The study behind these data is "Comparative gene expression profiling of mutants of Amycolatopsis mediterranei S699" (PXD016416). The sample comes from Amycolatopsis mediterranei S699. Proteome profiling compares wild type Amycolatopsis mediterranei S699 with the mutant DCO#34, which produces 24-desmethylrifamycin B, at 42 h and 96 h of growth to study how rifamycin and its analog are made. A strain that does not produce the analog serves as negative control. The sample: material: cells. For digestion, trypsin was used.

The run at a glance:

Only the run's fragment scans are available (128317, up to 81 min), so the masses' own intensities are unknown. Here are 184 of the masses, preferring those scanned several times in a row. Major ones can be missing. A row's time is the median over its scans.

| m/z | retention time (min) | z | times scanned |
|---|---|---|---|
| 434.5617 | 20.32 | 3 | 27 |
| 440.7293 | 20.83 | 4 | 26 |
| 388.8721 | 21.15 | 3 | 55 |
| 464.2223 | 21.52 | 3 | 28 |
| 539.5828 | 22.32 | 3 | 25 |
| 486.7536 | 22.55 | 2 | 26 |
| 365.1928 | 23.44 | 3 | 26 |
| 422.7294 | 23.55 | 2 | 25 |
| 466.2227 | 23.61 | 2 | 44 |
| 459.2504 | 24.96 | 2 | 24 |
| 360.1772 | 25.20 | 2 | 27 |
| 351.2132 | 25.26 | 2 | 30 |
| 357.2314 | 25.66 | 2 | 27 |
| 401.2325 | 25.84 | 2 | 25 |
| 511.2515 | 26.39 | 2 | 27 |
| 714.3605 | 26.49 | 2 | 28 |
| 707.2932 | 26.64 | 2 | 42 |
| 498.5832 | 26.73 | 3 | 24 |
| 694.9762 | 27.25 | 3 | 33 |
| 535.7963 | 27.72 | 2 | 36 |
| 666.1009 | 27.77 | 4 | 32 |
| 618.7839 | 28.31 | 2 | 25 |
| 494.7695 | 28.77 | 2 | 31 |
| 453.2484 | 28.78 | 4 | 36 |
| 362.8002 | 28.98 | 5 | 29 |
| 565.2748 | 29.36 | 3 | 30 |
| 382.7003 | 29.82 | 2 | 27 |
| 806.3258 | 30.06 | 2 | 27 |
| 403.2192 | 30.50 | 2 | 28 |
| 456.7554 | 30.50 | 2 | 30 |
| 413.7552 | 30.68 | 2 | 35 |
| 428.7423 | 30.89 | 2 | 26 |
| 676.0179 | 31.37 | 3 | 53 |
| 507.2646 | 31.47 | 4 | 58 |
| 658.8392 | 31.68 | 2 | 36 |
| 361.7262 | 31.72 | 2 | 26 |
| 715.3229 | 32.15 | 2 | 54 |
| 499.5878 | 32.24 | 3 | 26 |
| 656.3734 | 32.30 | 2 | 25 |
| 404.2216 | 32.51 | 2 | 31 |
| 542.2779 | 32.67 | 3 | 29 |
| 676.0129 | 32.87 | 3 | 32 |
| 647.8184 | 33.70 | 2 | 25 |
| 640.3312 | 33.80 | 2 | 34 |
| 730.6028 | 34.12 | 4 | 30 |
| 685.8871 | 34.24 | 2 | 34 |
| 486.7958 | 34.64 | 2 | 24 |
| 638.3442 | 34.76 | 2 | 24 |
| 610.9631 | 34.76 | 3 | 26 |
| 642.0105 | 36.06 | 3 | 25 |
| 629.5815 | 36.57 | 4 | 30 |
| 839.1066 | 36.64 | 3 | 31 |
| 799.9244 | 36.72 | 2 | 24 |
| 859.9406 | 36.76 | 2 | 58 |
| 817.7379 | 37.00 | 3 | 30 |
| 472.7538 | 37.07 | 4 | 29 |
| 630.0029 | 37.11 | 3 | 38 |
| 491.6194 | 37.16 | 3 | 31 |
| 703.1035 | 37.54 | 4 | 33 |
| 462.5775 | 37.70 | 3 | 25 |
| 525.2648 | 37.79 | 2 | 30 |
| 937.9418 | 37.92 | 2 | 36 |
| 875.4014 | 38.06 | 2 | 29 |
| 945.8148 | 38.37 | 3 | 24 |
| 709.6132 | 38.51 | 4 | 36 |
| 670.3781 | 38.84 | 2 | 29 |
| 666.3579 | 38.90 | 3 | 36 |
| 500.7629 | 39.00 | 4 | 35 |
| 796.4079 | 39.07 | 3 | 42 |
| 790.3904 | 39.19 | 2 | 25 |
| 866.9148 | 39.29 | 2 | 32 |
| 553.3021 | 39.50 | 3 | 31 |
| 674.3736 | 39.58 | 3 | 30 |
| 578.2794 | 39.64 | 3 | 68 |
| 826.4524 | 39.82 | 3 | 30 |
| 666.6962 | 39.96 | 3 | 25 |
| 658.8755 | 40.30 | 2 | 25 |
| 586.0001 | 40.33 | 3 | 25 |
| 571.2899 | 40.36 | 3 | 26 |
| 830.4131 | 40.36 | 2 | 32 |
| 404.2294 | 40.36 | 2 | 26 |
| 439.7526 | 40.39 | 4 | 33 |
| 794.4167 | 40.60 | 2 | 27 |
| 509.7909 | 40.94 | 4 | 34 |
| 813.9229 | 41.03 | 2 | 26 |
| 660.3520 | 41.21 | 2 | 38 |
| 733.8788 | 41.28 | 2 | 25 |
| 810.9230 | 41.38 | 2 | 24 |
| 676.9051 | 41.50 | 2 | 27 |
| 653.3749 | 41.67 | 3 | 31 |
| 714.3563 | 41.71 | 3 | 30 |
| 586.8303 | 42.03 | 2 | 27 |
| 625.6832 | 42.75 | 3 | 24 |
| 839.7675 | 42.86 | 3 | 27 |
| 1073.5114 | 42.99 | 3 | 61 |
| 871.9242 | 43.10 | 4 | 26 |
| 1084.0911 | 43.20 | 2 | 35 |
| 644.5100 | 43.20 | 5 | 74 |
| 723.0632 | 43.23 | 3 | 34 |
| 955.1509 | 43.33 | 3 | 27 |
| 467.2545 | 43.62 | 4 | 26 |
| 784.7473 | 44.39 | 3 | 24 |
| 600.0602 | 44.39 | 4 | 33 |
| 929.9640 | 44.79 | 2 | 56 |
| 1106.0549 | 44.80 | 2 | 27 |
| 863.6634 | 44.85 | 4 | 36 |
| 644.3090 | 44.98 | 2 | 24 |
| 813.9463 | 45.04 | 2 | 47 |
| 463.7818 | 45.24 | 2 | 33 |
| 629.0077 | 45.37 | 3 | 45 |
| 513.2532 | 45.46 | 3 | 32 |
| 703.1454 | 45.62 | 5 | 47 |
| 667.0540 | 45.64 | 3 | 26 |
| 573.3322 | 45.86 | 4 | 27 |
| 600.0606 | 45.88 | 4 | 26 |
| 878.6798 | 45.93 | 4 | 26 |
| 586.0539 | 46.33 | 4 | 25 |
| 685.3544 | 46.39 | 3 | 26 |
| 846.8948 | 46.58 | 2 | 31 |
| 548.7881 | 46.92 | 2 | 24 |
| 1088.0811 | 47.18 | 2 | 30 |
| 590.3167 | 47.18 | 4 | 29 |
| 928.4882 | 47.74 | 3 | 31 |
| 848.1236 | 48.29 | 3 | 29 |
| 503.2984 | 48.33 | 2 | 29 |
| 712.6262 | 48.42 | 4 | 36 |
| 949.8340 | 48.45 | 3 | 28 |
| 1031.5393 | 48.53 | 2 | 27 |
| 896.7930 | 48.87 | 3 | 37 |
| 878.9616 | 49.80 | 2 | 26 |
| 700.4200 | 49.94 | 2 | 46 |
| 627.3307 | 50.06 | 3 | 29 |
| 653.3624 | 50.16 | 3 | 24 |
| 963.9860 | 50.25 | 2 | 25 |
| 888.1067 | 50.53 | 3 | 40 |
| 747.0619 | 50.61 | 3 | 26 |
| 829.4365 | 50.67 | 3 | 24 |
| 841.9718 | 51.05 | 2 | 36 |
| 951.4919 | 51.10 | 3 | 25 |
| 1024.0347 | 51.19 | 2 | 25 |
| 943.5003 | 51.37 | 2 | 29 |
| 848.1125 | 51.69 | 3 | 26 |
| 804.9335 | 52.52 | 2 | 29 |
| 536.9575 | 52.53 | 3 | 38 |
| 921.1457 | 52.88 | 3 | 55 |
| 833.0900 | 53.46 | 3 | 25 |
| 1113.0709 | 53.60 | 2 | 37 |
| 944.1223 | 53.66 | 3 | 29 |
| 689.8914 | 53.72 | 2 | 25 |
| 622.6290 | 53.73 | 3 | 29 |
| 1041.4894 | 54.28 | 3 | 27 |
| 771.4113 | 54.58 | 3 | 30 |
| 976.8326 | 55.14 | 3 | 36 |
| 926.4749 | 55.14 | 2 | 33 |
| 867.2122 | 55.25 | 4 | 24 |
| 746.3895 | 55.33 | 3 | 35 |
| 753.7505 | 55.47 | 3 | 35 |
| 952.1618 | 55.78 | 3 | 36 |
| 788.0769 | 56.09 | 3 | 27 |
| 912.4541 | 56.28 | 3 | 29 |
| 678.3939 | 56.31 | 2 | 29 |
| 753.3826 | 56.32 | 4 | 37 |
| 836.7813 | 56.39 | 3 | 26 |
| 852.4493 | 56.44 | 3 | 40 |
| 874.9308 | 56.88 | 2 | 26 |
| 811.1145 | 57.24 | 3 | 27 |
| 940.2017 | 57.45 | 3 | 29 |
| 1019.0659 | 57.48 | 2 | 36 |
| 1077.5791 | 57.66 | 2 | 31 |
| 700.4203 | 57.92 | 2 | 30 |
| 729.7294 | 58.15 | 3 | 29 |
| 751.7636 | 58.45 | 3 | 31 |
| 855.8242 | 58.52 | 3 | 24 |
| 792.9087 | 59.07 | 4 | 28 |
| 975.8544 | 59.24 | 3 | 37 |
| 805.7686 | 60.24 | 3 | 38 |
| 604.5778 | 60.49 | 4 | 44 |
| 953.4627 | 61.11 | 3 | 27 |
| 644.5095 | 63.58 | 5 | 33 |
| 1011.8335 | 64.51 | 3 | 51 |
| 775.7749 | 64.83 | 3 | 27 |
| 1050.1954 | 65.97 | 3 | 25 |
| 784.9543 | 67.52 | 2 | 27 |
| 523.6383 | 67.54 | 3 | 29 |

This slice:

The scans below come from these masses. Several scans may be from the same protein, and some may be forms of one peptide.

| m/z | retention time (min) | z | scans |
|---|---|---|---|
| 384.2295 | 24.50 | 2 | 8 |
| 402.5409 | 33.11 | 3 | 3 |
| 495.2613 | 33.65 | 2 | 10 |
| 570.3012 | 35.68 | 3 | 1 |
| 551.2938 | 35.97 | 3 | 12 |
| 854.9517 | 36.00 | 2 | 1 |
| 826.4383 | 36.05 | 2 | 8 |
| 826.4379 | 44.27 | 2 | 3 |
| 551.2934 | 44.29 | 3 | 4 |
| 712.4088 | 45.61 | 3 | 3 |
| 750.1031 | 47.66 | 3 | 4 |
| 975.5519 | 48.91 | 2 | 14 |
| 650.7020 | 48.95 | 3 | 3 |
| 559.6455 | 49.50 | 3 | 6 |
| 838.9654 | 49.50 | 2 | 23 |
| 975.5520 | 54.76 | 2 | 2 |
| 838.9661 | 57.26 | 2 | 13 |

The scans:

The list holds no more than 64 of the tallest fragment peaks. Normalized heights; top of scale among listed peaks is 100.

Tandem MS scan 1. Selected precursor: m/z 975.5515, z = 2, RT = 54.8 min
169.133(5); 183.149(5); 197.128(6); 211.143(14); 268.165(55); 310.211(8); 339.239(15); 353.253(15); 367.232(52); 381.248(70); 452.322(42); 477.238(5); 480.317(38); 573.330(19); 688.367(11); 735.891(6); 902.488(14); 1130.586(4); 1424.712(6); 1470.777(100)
Fragment assignments: 573.33 (y5); 688.37 (y6 +D); 902.49 (y8 +TI); 1130.59 (y10 +EV); 1470.78 (y14); 735.89 (y14++); 211.14 (b2 +LP); 310.21 (b3 +V); 381.25 (b4 +A); 480.32 (b5 +V); 183.15 (a2); 353.25 (a4); 452.32 (a5); 169.13 (internal PV-CO); 197.13 (internal PV); 268.17 (internal PVA); 367.23 (internal PVAV)
ID: LPVAVPSGVEVTIDGQQIK (confidence 90%)
Source protein: Large ribosomal subunit protein uL6 (rplF, A0A9R0NRB1)

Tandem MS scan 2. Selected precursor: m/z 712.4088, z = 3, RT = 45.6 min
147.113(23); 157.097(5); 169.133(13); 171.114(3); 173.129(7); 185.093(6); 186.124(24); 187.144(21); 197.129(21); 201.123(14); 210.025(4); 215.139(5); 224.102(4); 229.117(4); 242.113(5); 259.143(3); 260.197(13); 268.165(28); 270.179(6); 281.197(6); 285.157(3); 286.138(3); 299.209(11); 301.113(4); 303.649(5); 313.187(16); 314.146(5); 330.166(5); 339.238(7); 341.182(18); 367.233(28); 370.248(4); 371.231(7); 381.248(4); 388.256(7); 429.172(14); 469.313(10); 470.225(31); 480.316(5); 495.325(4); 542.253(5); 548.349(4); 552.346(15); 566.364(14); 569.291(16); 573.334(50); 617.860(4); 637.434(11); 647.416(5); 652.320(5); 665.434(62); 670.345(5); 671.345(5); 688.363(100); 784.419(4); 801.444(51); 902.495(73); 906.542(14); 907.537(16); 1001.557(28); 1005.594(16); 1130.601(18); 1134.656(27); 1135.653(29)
Against scan 1, this peptide measures about 185.12 Da heavier. Shared peaks include scan 1's y5, y6, y8 and y10. Shifted by that mass: scan 1's b3 to 495.33 (b5 here), b4 to 566.36 (b6 here), b5 to 665.43 (b7 here).
Fragment assignments: 147.11 (y1 +K); 260.20 (y2 +I); 388.26 (y3 +Q); 573.33 (y5 +GQ); 688.36 (y6 +D); 801.44 (y7 +I); 902.50 (y8 +T); 1001.56 (y9 +V); 1130.60 (y10 +E); 186.12 (b2 +GK); 299.21 (b3 +L); 495.33 (b5 +PV); 566.36 (b6 +A); 665.43 (b7 +V); 906.54 (b10 +PSG); 1005.59 (b11 +V); 1134.66 (b12 +E); 371.23 (y3-NH3); 670.35 (y6-H2O); 671.35 (y6-NH3); 784.42 (y7-NH3); 281.20 (b3-H2O); 548.35 (b6-H2O); 647.42 (b7-H2O); 157.10 (internal GV); 169.13 (internal PV-CO); 171.11 (internal VA); 173.13 (internal VT-CO); 185.09 (internal PS); 187.14 (internal TI-CO); 197.13 (internal PV); 201.12 (internal VT); 215.14 (internal TI); 224.10 (internal PSG-H2O); 229.12 (internal VE); 242.11 (internal PSG); 268.17 (internal PVA); 270.18 (internal VAV); 286.14 (internal GVE); 301.11 (internal DGQ); 314.15 (internal GQQ); 330.17 (internal EVT); 339.24 (internal KLP); 341.18 (internal VPSG); 367.23 (internal PVAV); 381.25 (internal LPVA); 429.17 (internal DGQQ); 470.23 (internal PSGVE); 569.29 (internal PSGVEV); 1135.65 (b12 13C)
ID: GKLPVAVPSGVEVTIDGQQIK (confidence 99%)
Source protein: Large ribosomal subunit protein uL6 (rplF, A0A9R0NRB1)

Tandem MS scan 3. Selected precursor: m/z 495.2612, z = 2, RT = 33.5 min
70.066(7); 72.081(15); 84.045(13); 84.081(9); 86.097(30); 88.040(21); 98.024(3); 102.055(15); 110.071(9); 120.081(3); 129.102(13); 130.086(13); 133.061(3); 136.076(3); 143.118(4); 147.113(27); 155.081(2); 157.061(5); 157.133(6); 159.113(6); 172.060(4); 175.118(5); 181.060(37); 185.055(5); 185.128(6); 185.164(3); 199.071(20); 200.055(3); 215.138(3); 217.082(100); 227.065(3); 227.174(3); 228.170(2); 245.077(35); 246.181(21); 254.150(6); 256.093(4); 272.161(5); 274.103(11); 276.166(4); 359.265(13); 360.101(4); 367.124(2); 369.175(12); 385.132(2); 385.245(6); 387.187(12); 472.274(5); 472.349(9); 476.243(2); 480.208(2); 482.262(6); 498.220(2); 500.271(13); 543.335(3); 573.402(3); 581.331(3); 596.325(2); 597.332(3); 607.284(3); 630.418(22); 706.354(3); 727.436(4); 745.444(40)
Fragment assignments: 147.11 (y1 +K); 246.18 (y2 +V); 359.27 (y3 +L); 472.35 (y4 +L); 573.40 (y5 +T); 630.42 (y6 +G); 745.44 (y7 +D); 245.08 (b2 +DE); 360.10 (b3 +D); 129.10 (y1-H2O); 130.09 (y1-NH3); 228.17 (y2-H2O); 727.44 (y7-H2O); 227.07 (b2-H2O); 88.04 (a1); 217.08 (a2); 215.14 (internal TL); 227.17 (internal LL); 254.15 (internal GTL-H2O); 256.09 (internal DGT-H2O); 272.16 (internal GTL); 274.10 (internal DGT); 385.25 (internal GTLL); 387.19 (internal DGTL); 72.08 (imm V); 84.05 (imm E-H2O); 84.08 (imm K-NH3); 86.10 (imm L/I); 102.06 (imm E)
ID: DEDGTLLVK (confidence 99%)
Source protein: Large ribosomal subunit protein uL6 (rplF, A0A9R0NRB1)

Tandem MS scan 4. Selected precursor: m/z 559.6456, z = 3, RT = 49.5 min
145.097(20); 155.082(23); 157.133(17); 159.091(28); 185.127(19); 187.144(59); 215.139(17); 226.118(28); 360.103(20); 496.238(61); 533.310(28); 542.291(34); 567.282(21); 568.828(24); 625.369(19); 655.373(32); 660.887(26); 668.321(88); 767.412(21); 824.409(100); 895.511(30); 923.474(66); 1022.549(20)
Fragment assignments: 496.24 (y4); 567.28 (y5 +A); 668.32 (y6 +T); 824.41 (y8 +GV); 923.47 (y9 +V); 1022.55 (y10 +V); 215.14 (b2 +TL); 542.29 (b5 +VNN); 655.37 (b6 +L); 187.14 (a2)
ID: TLVNNLVVGVTAGYEK (confidence 99%)
Source protein: Large ribosomal subunit protein uL6 (rplF, A0A9R0NRB1)

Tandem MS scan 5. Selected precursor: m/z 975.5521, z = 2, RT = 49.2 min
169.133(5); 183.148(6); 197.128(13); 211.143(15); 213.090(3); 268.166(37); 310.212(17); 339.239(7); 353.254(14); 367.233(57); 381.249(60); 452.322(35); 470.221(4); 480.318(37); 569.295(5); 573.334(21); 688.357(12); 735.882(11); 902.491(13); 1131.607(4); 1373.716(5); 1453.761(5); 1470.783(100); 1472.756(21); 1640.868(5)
Same precursor as scan 1, but 6 min earlier. The peaks in common include that scan's b3, b4, b5, y5, y6, y8, y14 and y14++.
Fragment assignments: 573.33 (y5); 688.36 (y6 +D); 902.49 (y8 +TI); 1373.72 (y13); 1470.78 (y14 +P); 735.88 (y14++); 1640.87 (y16 +AV); 211.14 (b2 +LP); 310.21 (b3 +V); 381.25 (b4 +A); 480.32 (b5 +V); 1453.76 (y14-NH3); 183.15 (a2); 353.25 (a4); 452.32 (a5); 169.13 (internal PV-CO); 197.13 (internal PV); 268.17 (internal PVA); 367.23 (internal PVAV); 470.22 (internal PSGVE); 569.30 (internal PSGVEV)
ID: LPVAVPSGVEVTIDGQQIK (confidence 90%)
Source protein: Large ribosomal subunit protein uL6 (rplF, A0A9R0NRB1)

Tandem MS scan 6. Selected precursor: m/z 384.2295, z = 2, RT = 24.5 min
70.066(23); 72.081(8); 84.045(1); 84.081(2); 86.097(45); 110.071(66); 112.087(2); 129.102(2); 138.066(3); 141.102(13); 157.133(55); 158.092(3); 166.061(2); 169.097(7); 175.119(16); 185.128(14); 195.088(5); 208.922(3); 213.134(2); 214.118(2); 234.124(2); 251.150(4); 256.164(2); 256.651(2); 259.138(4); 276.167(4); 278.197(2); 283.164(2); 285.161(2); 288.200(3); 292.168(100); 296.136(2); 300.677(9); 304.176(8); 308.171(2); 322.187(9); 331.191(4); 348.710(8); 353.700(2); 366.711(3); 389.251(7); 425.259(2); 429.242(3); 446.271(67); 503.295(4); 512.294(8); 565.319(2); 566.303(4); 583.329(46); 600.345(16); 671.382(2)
Fragment assignments: 175.12 (y1 +R); 276.17 (y2 +T); 389.25 (y3 +L); 446.27 (y4 +G); 583.33 (y5 +H); 292.17 (y5++); 348.71 (y6++ +L); 185.13 (b2 +AL); 322.19 (b3 +H); 158.09 (y1-NH3); 259.14 (y2-NH3); 429.24 (y4-NH3); 565.32 (y5-H2O); 566.30 (y5-NH3); 283.16 (y5-H2O++); 304.18 (b3-H2O); 157.13 (a2); 195.09 (internal HG); 251.15 (internal LH); 308.17 (internal LHG); 86.10 (imm L/I); 110.07 (imm H); 112.09 (imm R-NH3)
ID: ALHGLTR (confidence 50%) or AIHGLTR (confidence 50%)
Leucine and isoleucine cannot be told apart here.
Source protein: Large ribosomal subunit protein uL6 (rplF, A0A9R0NRB1)

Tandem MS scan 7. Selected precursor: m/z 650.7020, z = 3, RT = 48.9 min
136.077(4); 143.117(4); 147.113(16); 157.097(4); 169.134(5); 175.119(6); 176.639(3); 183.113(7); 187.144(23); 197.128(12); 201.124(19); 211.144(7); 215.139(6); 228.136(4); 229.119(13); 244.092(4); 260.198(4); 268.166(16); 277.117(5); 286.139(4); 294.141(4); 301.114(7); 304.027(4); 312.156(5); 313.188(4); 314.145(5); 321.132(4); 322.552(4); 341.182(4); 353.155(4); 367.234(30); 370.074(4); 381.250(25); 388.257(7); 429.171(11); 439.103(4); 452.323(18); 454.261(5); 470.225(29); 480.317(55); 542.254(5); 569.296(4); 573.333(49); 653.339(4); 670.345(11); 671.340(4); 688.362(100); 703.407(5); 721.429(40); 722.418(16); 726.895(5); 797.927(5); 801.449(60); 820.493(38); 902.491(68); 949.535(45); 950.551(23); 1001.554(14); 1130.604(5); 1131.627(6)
The same neutral mass as scan 1, at another charge, but 6 min earlier. Recurring here: scan 1's b2, b4, b5, y5, y6, y8 and y10.
Fragment assignments: 147.11 (y1 +K); 260.20 (y2 +I); 388.26 (y3 +Q); 573.33 (y5 +GQ); 688.36 (y6 +D); 801.45 (y7 +I); 902.49 (y8 +T); 1001.55 (y9 +V); 1130.60 (y10 +E); 211.14 (b2 +LP); 381.25 (b4 +VA); 480.32 (b5 +V); 721.43 (b8 +PSG); 820.49 (b9 +V); 949.54 (b10 +E); 670.35 (y6-H2O); 671.34 (y6-NH3); 726.90 (y14-H2O++); 703.41 (b8-H2O); 1131.63 (b12-H2O); 452.32 (a5); 157.10 (internal GV); 169.13 (internal PV-CO); 183.11 (internal VT-H2O); 187.14 (internal TI-CO); 197.13 (internal PV); 201.12 (internal VT); 215.14 (internal TI); 229.12 (internal VE); 268.17 (internal PVA); 286.14 (internal GVE); 301.11 (internal DGQ); 314.15 (internal GQQ); 341.18 (internal VPSG); 367.23 (internal PVAV); 429.17 (internal DGQQ); 470.23 (internal PSGVE); 569.30 (internal PSGVEV)
ID: LPVAVPSGVEVTIDGQQIK (confidence 99%)
Source protein: Large ribosomal subunit protein uL6 (rplF, A0A9R0NRB1)

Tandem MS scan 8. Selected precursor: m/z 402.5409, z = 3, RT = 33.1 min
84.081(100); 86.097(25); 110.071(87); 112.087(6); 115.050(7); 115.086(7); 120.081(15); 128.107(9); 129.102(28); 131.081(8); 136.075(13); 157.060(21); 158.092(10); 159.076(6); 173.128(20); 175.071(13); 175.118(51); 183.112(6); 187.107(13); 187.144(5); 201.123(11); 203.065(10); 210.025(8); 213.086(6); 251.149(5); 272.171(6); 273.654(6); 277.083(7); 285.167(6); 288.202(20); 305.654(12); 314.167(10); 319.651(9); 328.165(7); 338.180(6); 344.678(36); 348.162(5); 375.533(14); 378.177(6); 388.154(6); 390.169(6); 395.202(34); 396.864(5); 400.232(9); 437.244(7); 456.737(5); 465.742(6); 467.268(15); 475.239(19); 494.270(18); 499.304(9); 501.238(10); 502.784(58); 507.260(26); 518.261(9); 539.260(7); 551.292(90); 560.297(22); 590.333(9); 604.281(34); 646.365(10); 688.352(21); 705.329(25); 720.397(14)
Fragment assignments: 175.12 (y1 +R); 338.18 (y2 +Y); 395.20 (y3 +G); 494.27 (y4 +V); 551.29 (y5 +G); 688.35 (y6 +H); 344.68 (y6++); 465.74 (y8++ +EI); 539.26 (y9++ +M[+15.9949]); 518.26 (b4); 328.17 (b5++ +H); 158.09 (y1-NH3); 378.18 (y3-NH3); 456.74 (y8-H2O++); 507.26 (y9-CH4SO++); 388.15 (b3-NH3); 501.24 (b4-NH3); 319.65 (b5-NH3++); 348.16 (b6-NH3++); 396.86 (p-NH3+++); 251.15 (internal IH); 277.08 (internal M[+15.9949]E); 390.17 (internal M[+15.9949]EI); 84.08 (imm K-NH3); 86.10 (imm L/I); 110.07 (imm H); 112.09 (imm R-NH3); 136.08 (imm Y)
ID: KM[+15.9949]EIHGVGYR (confidence 99%)
Source protein: Large ribosomal subunit protein uL6 (rplF, A0A9R0NRB1)

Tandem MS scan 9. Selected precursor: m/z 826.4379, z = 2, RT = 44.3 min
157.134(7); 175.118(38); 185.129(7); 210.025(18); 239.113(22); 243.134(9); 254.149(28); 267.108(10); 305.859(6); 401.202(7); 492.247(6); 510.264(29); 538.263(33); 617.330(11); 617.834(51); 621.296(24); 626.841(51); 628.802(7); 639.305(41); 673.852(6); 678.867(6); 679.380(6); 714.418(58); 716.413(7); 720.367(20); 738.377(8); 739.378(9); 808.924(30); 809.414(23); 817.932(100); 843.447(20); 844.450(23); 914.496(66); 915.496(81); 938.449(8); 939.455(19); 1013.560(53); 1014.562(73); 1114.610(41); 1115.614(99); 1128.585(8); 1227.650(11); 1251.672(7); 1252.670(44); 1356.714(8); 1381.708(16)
Fragment assignments: 175.12 (y1 +R); 714.42 (y6); 843.45 (y7 +E); 914.50 (y8 +A); 1013.56 (y9 +V); 1114.61 (y10 +T); 1251.67 (y11 +H); 401.20 (b4); 538.26 (b5 +H); 639.31 (b6 +T); 738.38 (b7 +V); 809.41 (b8 +A); 938.45 (b9 +E); 739.38 (b14++); 617.33 (y11-H2O++); 617.83 (y11-NH3++); 254.15 (b3-H2O); 621.30 (b6-H2O); 720.37 (b7-H2O); 510.26 (a5); 817.93 (p-NH3++); 239.11 (internal HT); 243.13 (internal LE); 267.11 (internal EH)
ID: GTLEHTVAEPITVER (confidence 99%)
Source protein: Large ribosomal subunit protein uL6 (rplF, A0A9R0NRB1)

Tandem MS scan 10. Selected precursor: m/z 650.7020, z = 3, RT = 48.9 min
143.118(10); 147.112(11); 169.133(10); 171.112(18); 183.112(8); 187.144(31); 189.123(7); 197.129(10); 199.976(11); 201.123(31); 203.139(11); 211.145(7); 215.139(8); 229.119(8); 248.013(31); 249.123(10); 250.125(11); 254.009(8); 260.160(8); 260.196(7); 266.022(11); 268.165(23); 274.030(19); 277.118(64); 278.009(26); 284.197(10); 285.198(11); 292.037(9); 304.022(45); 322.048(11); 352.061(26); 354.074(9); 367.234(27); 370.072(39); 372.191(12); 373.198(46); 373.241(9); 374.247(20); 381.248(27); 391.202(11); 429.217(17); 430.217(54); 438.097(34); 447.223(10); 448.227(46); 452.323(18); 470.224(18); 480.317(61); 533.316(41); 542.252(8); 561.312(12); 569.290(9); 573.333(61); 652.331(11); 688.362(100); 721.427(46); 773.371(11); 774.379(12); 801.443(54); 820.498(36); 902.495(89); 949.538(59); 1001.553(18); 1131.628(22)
Same precursor as scan 7 and at about the same time. Recurring here: that scan's b10, y1, y2, y5, y6, y7, y8 and y9.
Fragment assignments: 147.11 (y1 +K); 260.20 (y2 +I); 573.33 (y5 +GQQ); 688.36 (y6 +D); 801.44 (y7 +I); 902.50 (y8 +T); 1001.55 (y9 +V); 211.15 (b2 +LP); 381.25 (b4 +VA); 480.32 (b5 +V); 721.43 (b8 +PSG); 820.50 (b9 +V); 949.54 (b10 +E); 1131.63 (b12-H2O); 452.32 (a5); 268.17 (internal PVA); 367.23 (internal PVAV); 470.22 (internal PSGVE); 569.29 (internal PSGVEV)
ID: LPVAVPSGVEVTIDGQQIK (confidence 99%)
Source protein: Large ribosomal subunit protein uL6 (rplF, A0A9R0NRB1)

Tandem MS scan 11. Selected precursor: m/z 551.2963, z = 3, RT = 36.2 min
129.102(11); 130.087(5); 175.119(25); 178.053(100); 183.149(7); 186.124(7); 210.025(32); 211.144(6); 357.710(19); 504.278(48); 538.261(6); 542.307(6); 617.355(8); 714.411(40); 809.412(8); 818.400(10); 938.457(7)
The same neutral mass as scan 9, at another charge, but 8 min earlier. The peaks in common include scan 9's b5, b8, b9, y1 and y6.
Fragment assignments: 175.12 (y1 +R); 504.28 (y4 +TVE); 617.36 (y5 +I); 714.41 (y6 +P); 357.71 (y6++); 538.26 (b5); 809.41 (b8 +TVA); 938.46 (b9 +E); 183.15 (internal PI-CO); 211.14 (internal PI)
ID: GTLEHTVAEPITVER (confidence 90%)
Source protein: Large ribosomal subunit protein uL6 (rplF, A0A9R0NRB1)

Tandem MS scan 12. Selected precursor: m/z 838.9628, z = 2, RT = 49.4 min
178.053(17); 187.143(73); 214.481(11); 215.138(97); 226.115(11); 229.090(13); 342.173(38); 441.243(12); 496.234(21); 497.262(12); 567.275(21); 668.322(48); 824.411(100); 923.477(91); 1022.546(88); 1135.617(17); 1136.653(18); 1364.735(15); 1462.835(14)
The same neutral mass as scan 4, at another charge and at about the same time. Shared peaks include that scan's b2, y4, y5, y6, y8, y9 and y10.
Fragment assignments: 496.23 (y4); 567.28 (y5 +A); 668.32 (y6 +T); 824.41 (y8 +GV); 923.48 (y9 +V); 1022.55 (y10 +V); 215.14 (b2 +TL); 187.14 (a2); 229.09 (internal NN); 342.17 (internal NNL); 441.24 (internal LVNN)
ID: TLVNNLVVGVTAGYEK (confidence 99%)
Source protein: Large ribosomal subunit protein uL6 (rplF, A0A9R0NRB1)

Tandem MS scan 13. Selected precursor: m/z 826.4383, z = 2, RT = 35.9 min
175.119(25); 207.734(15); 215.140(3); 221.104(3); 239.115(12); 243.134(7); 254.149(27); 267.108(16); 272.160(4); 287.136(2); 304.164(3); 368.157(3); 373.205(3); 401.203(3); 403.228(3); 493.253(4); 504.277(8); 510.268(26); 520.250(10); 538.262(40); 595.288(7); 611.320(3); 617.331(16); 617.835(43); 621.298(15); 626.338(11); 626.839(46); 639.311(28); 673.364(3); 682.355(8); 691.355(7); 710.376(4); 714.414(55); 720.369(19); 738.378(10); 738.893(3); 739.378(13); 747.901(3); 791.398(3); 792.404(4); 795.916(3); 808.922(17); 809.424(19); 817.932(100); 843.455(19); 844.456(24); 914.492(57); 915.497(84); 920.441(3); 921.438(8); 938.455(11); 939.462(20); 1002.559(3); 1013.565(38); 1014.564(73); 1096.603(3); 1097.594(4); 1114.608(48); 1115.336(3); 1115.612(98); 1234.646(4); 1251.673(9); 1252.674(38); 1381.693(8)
Same precursor as scan 9, but 8 min earlier. Shared peaks include that scan's b14++, y1, y6, y7, y8, y9, y10 and y11.
Fragment assignments: 175.12 (y1 +R); 304.16 (y2 +E); 403.23 (y3 +V); 504.28 (y4 +T); 714.41 (y6 +PI); 843.46 (y7 +E); 914.49 (y8 +A); 1013.57 (y9 +V); 1114.61 (y10 +T); 1251.67 (y11 +H); 626.34 (y11++); 272.16 (b3 +GTL); 401.20 (b4 +E); 538.26 (b5 +H); 639.31 (b6 +T); 738.38 (b7 +V); 809.42 (b8 +A); 938.46 (b9 +E); 739.38 (b14++); 287.14 (y2-NH3); 1096.60 (y10-H2O); 1097.59 (y10-NH3); 1234.65 (y11-NH3); 617.33 (y11-H2O++); 738.89 (y13-NH3++); 254.15 (b3-H2O); 520.25 (b5-H2O); 621.30 (b6-H2O); 720.37 (b7-H2O); 791.40 (b8-H2O); 920.44 (b9-H2O); 373.21 (a4); 510.27 (a5); 817.93 (p-NH3++); 215.14 (internal TL); 221.10 (internal HT-H2O); 239.12 (internal HT); 243.13 (internal LE); 267.11 (internal EH); 368.16 (internal EHT)
ID: GTLEHTVAEPITVER (confidence 99%)
Source protein: Large ribosomal subunit protein uL6 (rplF, A0A9R0NRB1)

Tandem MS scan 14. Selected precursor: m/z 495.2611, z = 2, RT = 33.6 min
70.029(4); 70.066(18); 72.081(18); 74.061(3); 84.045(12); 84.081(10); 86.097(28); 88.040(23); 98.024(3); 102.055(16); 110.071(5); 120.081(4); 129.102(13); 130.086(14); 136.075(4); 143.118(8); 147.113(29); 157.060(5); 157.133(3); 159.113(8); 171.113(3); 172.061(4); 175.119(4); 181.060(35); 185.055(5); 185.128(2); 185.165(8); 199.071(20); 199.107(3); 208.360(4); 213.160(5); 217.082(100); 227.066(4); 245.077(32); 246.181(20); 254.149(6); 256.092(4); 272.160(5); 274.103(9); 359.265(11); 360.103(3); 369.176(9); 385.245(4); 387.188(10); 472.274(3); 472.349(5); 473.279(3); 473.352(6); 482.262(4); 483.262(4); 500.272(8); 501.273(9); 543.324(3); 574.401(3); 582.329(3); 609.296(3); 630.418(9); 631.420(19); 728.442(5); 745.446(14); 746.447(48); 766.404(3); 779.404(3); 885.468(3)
The same precursor as scan 3 and at about the same time. Recurring here: that scan's b2, b3, y1, y2, y3, y4, y6 and y7.
Fragment assignments: 147.11 (y1 +K); 246.18 (y2 +V); 359.27 (y3 +L); 472.35 (y4 +L); 630.42 (y6 +GT); 745.45 (y7 +D); 245.08 (b2 +DE); 360.10 (b3 +D); 129.10 (y1-H2O); 130.09 (y1-NH3); 227.07 (b2-H2O); 88.04 (a1); 217.08 (a2); 185.17 (internal LV-CO); 213.16 (internal LV); 254.15 (internal GTL-H2O); 256.09 (internal DGT-H2O); 272.16 (internal GTL); 274.10 (internal DGT); 385.25 (internal GTLL); 387.19 (internal DGTL); 72.08 (imm V); 74.06 (imm T); 84.05 (imm E-H2O); 84.08 (imm K-NH3); 86.10 (imm L/I); 102.06 (imm E)
ID: DEDGTLLVK (confidence 99%)
Source protein: Large ribosomal subunit protein uL6 (rplF, A0A9R0NRB1)

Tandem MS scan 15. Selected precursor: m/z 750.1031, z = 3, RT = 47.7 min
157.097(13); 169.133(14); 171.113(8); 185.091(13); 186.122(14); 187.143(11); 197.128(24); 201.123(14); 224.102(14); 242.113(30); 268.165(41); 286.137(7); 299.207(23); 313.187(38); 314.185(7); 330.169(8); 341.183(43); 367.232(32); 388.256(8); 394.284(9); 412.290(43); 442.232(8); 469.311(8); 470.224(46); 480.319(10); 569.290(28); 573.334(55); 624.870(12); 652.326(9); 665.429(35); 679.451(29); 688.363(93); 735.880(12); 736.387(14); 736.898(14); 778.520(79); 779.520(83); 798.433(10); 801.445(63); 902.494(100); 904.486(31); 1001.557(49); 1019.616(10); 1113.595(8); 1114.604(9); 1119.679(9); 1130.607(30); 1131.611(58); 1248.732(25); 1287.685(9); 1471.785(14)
Compared with scan 2, this peptide measures about 113.08 Da heavier. The peaks in common include that scan's y3, y5, y6, y7, y8, y9 and y10. Shifted by that mass: scan 2's b2 to 299.21 (b3 here), b3 to 412.29 (b4 here), b6 to 679.45 (b7 here), b7 to 778.52 (b8 here), b10 to 1019.62 (b11 here).
Fragment assignments: 388.26 (y3 +QIK); 573.33 (y5 +GQ); 688.36 (y6 +D); 801.45 (y7 +I); 902.49 (y8 +T); 1001.56 (y9 +V); 1130.61 (y10 +E); 735.88 (y14++); 171.11 (b2 +IG); 299.21 (b3 +K); 412.29 (b4 +L); 679.45 (b7 +PVA); 778.52 (b8 +V); 1019.62 (b11 +PSG); 1113.60 (y10-NH3); 394.28 (b4-H2O); 157.10 (internal GV); 169.13 (internal PV-CO); 185.09 (internal PS); 186.12 (internal GK); 197.13 (internal PV); 201.12 (internal VT); 224.10 (internal PSG-H2O); 242.11 (internal PSG); 268.17 (internal PVA); 286.14 (internal GVE); 341.18 (internal VPSG); 367.23 (internal PVAV); 470.22 (internal PSGVE); 569.29 (internal PSGVEV); 736.39 (y14++ 13C); 1114.60 (y10-NH3 13C)
ID: IGKLPVAVPSGVEVTIDGQQIK (confidence 99%)
Source protein: Large ribosomal subunit protein uL6 (rplF, A0A9R0NRB1)

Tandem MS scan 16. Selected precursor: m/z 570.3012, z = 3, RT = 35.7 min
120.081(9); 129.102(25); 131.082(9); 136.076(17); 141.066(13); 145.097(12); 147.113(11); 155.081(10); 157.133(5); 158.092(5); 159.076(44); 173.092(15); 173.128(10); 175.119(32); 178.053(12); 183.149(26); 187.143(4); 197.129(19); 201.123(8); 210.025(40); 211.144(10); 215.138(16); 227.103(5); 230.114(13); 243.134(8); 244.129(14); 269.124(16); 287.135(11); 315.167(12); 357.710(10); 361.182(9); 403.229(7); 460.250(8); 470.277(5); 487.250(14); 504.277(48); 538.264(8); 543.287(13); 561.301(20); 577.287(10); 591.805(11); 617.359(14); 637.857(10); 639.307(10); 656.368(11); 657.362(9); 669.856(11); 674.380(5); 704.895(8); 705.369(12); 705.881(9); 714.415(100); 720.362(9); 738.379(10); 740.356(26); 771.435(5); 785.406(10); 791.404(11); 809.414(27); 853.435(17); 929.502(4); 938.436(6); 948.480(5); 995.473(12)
Fragment assignments: none made
ID: unassigned

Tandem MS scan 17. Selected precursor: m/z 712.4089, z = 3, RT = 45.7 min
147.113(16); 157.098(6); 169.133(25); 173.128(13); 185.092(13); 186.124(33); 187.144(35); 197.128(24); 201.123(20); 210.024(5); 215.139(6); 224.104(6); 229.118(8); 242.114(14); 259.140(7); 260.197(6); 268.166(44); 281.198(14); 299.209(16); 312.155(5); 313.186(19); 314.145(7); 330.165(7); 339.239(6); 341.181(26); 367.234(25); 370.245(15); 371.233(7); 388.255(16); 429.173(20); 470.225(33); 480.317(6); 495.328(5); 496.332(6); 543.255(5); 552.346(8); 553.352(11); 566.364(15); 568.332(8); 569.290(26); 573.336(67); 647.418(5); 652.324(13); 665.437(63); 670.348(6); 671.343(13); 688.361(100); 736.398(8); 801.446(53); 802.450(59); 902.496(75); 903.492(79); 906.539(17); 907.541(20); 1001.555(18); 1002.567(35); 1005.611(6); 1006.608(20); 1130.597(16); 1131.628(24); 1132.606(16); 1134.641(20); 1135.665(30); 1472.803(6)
The same precursor as scan 2 and at about the same time. The peaks in common include scan 2's y2, y3, y5, y6, y7, y8, y9 and y10.
Fragment assignments: 147.11 (y1 +K); 260.20 (y2 +I); 388.26 (y3 +Q); 573.34 (y5 +GQ); 688.36 (y6 +D); 801.45 (y7 +I); 902.50 (y8 +T); 1001.56 (y9 +V); 1130.60 (y10 +E); 186.12 (b2 +GK); 299.21 (b3 +L); 495.33 (b5 +PV); 566.36 (b6 +A); 665.44 (b7 +V); 906.54 (b10 +PSG); 1005.61 (b11 +V); 1134.64 (b12 +E); 370.25 (y3-H2O); 371.23 (y3-NH3); 670.35 (y6-H2O); 671.34 (y6-NH3); 281.20 (b3-H2O); 647.42 (b7-H2O); 157.10 (internal GV); 169.13 (internal PV-CO); 173.13 (internal VT-CO); 185.09 (internal PS); 187.14 (internal TI-CO); 197.13 (internal PV); 201.12 (internal VT); 215.14 (internal TI); 224.10 (internal PSG-H2O); 229.12 (internal VE); 242.11 (internal PSG); 268.17 (internal PVA); 312.16 (internal EVT-H2O); 314.15 (internal GQQ); 330.17 (internal EVT); 339.24 (internal KLP); 341.18 (internal VPSG); 367.23 (internal PVAV); 429.17 (internal DGQQ); 470.23 (internal PSGVE); 569.29 (internal PSGVEV); 903.49 (y8 13C); 907.54 (b10 13C)
ID: GKLPVAVPSGVEVTIDGQQIK (confidence 99%)
Source protein: Large ribosomal subunit protein uL6 (rplF, A0A9R0NRB1)

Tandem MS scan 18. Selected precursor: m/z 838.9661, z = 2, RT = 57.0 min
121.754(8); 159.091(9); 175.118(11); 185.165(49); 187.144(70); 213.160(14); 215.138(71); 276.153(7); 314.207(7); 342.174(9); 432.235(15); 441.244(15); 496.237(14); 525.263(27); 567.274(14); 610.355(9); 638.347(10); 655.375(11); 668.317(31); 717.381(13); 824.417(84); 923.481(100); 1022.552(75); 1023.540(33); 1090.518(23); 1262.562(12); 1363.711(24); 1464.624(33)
Same neutral mass as scan 4, in a different charge state, but 8 min later. The peaks in common include that scan's b2, b6, y4, y5, y6, y8, y9 and y10.
Fragment assignments: 276.15 (y2 +EK); 496.24 (y4 +GY); 567.27 (y5 +A); 668.32 (y6 +T); 824.42 (y8 +GV); 923.48 (y9 +V); 1022.55 (y10 +V); 1363.71 (y13 +NNL); 215.14 (b2 +TL); 314.21 (b3 +V); 655.38 (b6 +NNL); 525.26 (b5-NH3); 638.35 (b6-NH3); 187.14 (a2); 185.17 (internal LV-CO); 213.16 (internal LV); 342.17 (internal NNL); 441.24 (internal LVNN)
ID: TLVNNLVVGVTAGYEK (confidence 99%)
Source protein: Large ribosomal subunit protein uL6 (rplF, A0A9R0NRB1)

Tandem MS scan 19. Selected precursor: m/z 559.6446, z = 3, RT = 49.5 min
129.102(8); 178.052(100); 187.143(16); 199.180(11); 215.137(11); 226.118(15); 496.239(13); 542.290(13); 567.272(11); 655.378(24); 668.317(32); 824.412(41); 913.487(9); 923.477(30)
The same neutral mass as scan 12, at another charge and at about the same time. Recurring here: scan 12's b2, y4, y5, y6, y8 and y9.
Fragment assignments: 496.24 (y4); 567.27 (y5 +A); 668.32 (y6 +T); 824.41 (y8 +GV); 923.48 (y9 +V); 215.14 (b2 +TL); 542.29 (b5 +VNN); 655.38 (b6 +L); 129.10 (y1-H2O); 187.14 (a2)
ID: TLVNNLVVGVTAGYEK (confidence 99%)
Source protein: Large ribosomal subunit protein uL6 (rplF, A0A9R0NRB1)

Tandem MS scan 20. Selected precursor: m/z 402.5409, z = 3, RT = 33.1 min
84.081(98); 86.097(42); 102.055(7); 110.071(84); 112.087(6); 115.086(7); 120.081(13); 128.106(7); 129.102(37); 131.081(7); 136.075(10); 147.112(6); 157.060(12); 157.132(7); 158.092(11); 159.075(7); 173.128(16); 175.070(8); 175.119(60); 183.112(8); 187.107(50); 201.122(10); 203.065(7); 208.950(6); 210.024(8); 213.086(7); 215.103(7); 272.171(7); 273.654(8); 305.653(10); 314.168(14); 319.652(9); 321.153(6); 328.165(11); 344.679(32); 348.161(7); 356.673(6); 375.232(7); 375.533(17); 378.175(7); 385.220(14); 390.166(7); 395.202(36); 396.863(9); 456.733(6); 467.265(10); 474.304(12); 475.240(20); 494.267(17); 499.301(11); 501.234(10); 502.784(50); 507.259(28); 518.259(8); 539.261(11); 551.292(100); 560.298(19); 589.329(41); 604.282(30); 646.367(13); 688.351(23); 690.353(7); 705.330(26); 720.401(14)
The same precursor as scan 8 and at about the same time. Recurring here: that scan's b5++, y1, y3, y4, y5, y6, y6++ and y9++.
Fragment assignments: 175.12 (y1 +R); 395.20 (y3 +GY); 494.27 (y4 +V); 551.29 (y5 +G); 688.35 (y6 +H); 344.68 (y6++); 539.26 (y9++ +M[+15.9949]EI); 518.26 (b4); 328.17 (b5++ +H); 356.67 (b6++ +G); 158.09 (y1-NH3); 321.15 (y2-NH3); 378.18 (y3-NH3); 456.73 (y8-H2O++); 507.26 (y9-CH4SO++); 501.23 (b4-NH3); 319.65 (b5-NH3++); 348.16 (b6-NH3++); 396.86 (p-NH3+++); 390.17 (internal M[+15.9949]EI); 84.08 (imm K-NH3); 86.10 (imm L/I); 102.06 (imm E); 110.07 (imm H); 112.09 (imm R-NH3); 136.08 (imm Y)
ID: KM[+15.9949]EIHGVGYR (confidence 99%)
Source protein: Large ribosomal subunit protein uL6 (rplF, A0A9R0NRB1)

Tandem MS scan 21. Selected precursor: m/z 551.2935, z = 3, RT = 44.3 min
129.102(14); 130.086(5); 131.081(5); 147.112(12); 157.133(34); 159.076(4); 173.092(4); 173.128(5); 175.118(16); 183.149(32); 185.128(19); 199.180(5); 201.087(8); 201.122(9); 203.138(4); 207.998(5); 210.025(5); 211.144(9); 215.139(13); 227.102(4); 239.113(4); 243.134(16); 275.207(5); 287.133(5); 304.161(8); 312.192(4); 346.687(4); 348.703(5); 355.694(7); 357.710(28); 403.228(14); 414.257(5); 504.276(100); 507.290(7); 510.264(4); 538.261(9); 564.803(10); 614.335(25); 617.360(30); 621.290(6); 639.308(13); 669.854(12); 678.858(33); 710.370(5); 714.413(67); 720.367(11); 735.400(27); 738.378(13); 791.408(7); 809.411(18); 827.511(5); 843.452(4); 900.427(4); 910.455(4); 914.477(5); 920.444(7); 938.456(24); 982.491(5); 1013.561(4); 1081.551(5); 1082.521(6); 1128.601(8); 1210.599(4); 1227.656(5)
The same neutral mass as scan 9, in a different charge state and at about the same time. The peaks in common include scan 9's b6, b7, b8, b9, y1, y6, y7 and y9.
Fragment assignments: 175.12 (y1 +R); 304.16 (y2 +E); 403.23 (y3 +V); 504.28 (y4 +T); 617.36 (y5 +I); 714.41 (y6 +P); 357.71 (y6++); 843.45 (y7 +E); 1013.56 (y9 +VA); 159.08 (b2 +GT); 538.26 (b5 +LEH); 639.31 (b6 +T); 738.38 (b7 +V); 809.41 (b8 +A); 938.46 (b9 +E); 287.13 (y2-NH3); 348.70 (y6-H2O++); 720.37 (b7-H2O); 791.41 (b8-H2O); 920.44 (b9-H2O); 131.08 (a2); 510.26 (a5); 910.46 (a9); 173.09 (internal AE-CO); 173.13 (internal TV-CO); 183.15 (internal PI-CO); 201.09 (internal AE); 201.12 (internal TV); 211.14 (internal PI); 215.14 (internal TL); 227.10 (internal EP); 239.11 (internal HT); 243.13 (internal LE); 312.19 (internal PIT)
ID: GTLEHTVAEPITVER (confidence 99%)
Source protein: Large ribosomal subunit protein uL6 (rplF, A0A9R0NRB1)

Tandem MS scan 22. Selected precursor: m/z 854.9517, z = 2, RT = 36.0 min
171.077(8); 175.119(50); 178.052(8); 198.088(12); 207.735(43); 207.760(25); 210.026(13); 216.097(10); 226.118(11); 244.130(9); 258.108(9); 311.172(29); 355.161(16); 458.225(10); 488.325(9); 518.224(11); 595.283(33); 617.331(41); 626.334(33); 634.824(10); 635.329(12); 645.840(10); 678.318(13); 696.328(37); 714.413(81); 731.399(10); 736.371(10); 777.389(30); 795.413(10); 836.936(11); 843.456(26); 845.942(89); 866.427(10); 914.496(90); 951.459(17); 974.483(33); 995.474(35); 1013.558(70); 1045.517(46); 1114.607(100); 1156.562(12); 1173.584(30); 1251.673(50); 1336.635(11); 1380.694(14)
Compared with scan 11, this peptide measures about 57.02 Da heavier. The peaks in common include that scan's y1 and y6. Moved by the same mass: scan 11's b5 to 595.28, b8 to 866.43, b9 to 995.47.
Fragment assignments: 175.12 (y1 +R); 714.41 (y6); 843.46 (y7 +E); 914.50 (y8 +A); 1013.56 (y9 +V); 1114.61 (y10 +T); 1251.67 (y11 +H); 626.33 (y11++); 1380.69 (y12 +E); 216.10 (b2 +[+57.0215]-GT); 458.23 (b4 +LE); 595.28 (b5 +H); 696.33 (b6 +T); 795.41 (b7 +V); 866.43 (b8 +A); 995.47 (b9 +E); 617.33 (y11-H2O++); 198.09 (b2-H2O); 311.17 (b3-H2O); 678.32 (b6-H2O); 777.39 (b7-H2O); 845.94 (p-H2O++)
ID: [+57.0215]-GTLEHTVAEPITVER (confidence 65%)
Source protein: Large ribosomal subunit protein uL6 (rplF, A0A9R0NRB1), if the peptide is right

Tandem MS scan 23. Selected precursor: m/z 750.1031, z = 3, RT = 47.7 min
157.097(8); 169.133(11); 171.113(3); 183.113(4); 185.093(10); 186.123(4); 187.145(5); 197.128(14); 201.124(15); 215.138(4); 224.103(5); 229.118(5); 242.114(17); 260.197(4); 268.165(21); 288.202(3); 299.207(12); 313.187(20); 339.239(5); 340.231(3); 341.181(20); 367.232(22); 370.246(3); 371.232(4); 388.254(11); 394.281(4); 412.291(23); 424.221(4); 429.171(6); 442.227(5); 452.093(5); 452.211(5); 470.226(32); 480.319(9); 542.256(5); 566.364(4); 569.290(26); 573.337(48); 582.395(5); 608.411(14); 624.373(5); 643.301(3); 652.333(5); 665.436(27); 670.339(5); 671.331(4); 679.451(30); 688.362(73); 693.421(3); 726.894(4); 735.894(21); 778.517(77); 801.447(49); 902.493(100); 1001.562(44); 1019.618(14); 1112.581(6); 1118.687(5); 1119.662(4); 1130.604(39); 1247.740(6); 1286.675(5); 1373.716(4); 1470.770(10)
Same precursor as scan 15 and at about the same time. Recurring here: that scan's y3, y5, y6, y7, y8, y9, y10 and y14++.
Fragment assignments: 260.20 (y2 +IK); 388.25 (y3 +Q); 573.34 (y5 +GQ); 688.36 (y6 +D); 801.45 (y7 +I); 902.49 (y8 +T); 1001.56 (y9 +V); 1130.60 (y10 +E); 1286.68 (y12 +GV); 1373.72 (y13 +S); 1470.77 (y14 +P); 735.89 (y14++); 171.11 (b2 +IG); 299.21 (b3 +K); 412.29 (b4 +L); 608.41 (b6 +PV); 679.45 (b7 +A); 340.23 (b7++); 778.52 (b8 +V); 1019.62 (b11 +PSG); 1118.69 (b12 +V); 1247.74 (b13 +E); 624.37 (b13++); 370.25 (y3-H2O); 371.23 (y3-NH3); 671.33 (y6-NH3); 1112.58 (y10-H2O); 726.89 (y14-H2O++); 394.28 (b4-H2O); 157.10 (internal GV); 169.13 (internal PV-CO); 183.11 (internal VT-H2O); 185.09 (internal PS); 186.12 (internal GK); 187.15 (internal TI-CO); 197.13 (internal PV); 201.12 (internal VT); 215.14 (internal TI); 224.10 (internal PSG-H2O); 229.12 (internal VE); 242.11 (internal PSG); 268.17 (internal PVA); 339.24 (internal KLP); 341.18 (internal VPSG); 367.23 (internal PVAV); 429.17 (internal DGQQ); 470.23 (internal PSGVE); 569.29 (internal PSGVEV)
ID: IGKLPVAVPSGVEVTIDGQQIK (confidence 99%)
Source protein: Large ribosomal subunit protein uL6 (rplF, A0A9R0NRB1)

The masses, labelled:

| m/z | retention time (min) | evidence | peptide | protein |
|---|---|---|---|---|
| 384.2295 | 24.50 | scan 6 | ALHGLTR (I or L uncertain) | rplF |
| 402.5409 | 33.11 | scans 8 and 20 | KM[+15.9949]EIHGVGYR | rplF |
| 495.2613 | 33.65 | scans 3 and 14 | DEDGTLLVK | rplF |
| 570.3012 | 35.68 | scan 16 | not assigned | - |
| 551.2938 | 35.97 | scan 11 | GTLEHTVAEPITVER | rplF |
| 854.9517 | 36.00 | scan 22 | [+57.0215]-GTLEHTVAEPITVER (uncertain) | rplF, if the peptide is right |
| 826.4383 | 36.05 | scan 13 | GTLEHTVAEPITVER | rplF |
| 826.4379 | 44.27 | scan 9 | GTLEHTVAEPITVER | rplF |
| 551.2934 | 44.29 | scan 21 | GTLEHTVAEPITVER | rplF |
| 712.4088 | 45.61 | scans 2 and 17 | GKLPVAVPSGVEVTIDGQQIK | rplF |
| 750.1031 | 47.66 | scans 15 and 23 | IGKLPVAVPSGVEVTIDGQQIK | rplF |
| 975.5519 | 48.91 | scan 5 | LPVAVPSGVEVTIDGQQIK | rplF |
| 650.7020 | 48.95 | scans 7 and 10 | LPVAVPSGVEVTIDGQQIK | rplF |
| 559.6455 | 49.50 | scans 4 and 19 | TLVNNLVVGVTAGYEK | rplF |
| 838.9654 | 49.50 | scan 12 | TLVNNLVVGVTAGYEK | rplF |
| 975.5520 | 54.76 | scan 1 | LPVAVPSGVEVTIDGQQIK | rplF |
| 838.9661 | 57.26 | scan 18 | TLVNNLVVGVTAGYEK | rplF |

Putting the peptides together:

- Scans 1, 2, 3, 4, 5, 6, 7, 8, 9, 10, 11, 12, 13, 14, 15, 17, 18, 19, 20, 21 and 23: 8 peptides of Large ribosomal subunit protein uL6 (rplF, A0A9R0NRB1). These scans cover residues 4-25, 31-54 and 64-96 of its 179 residues. Scan 22 may belong here too.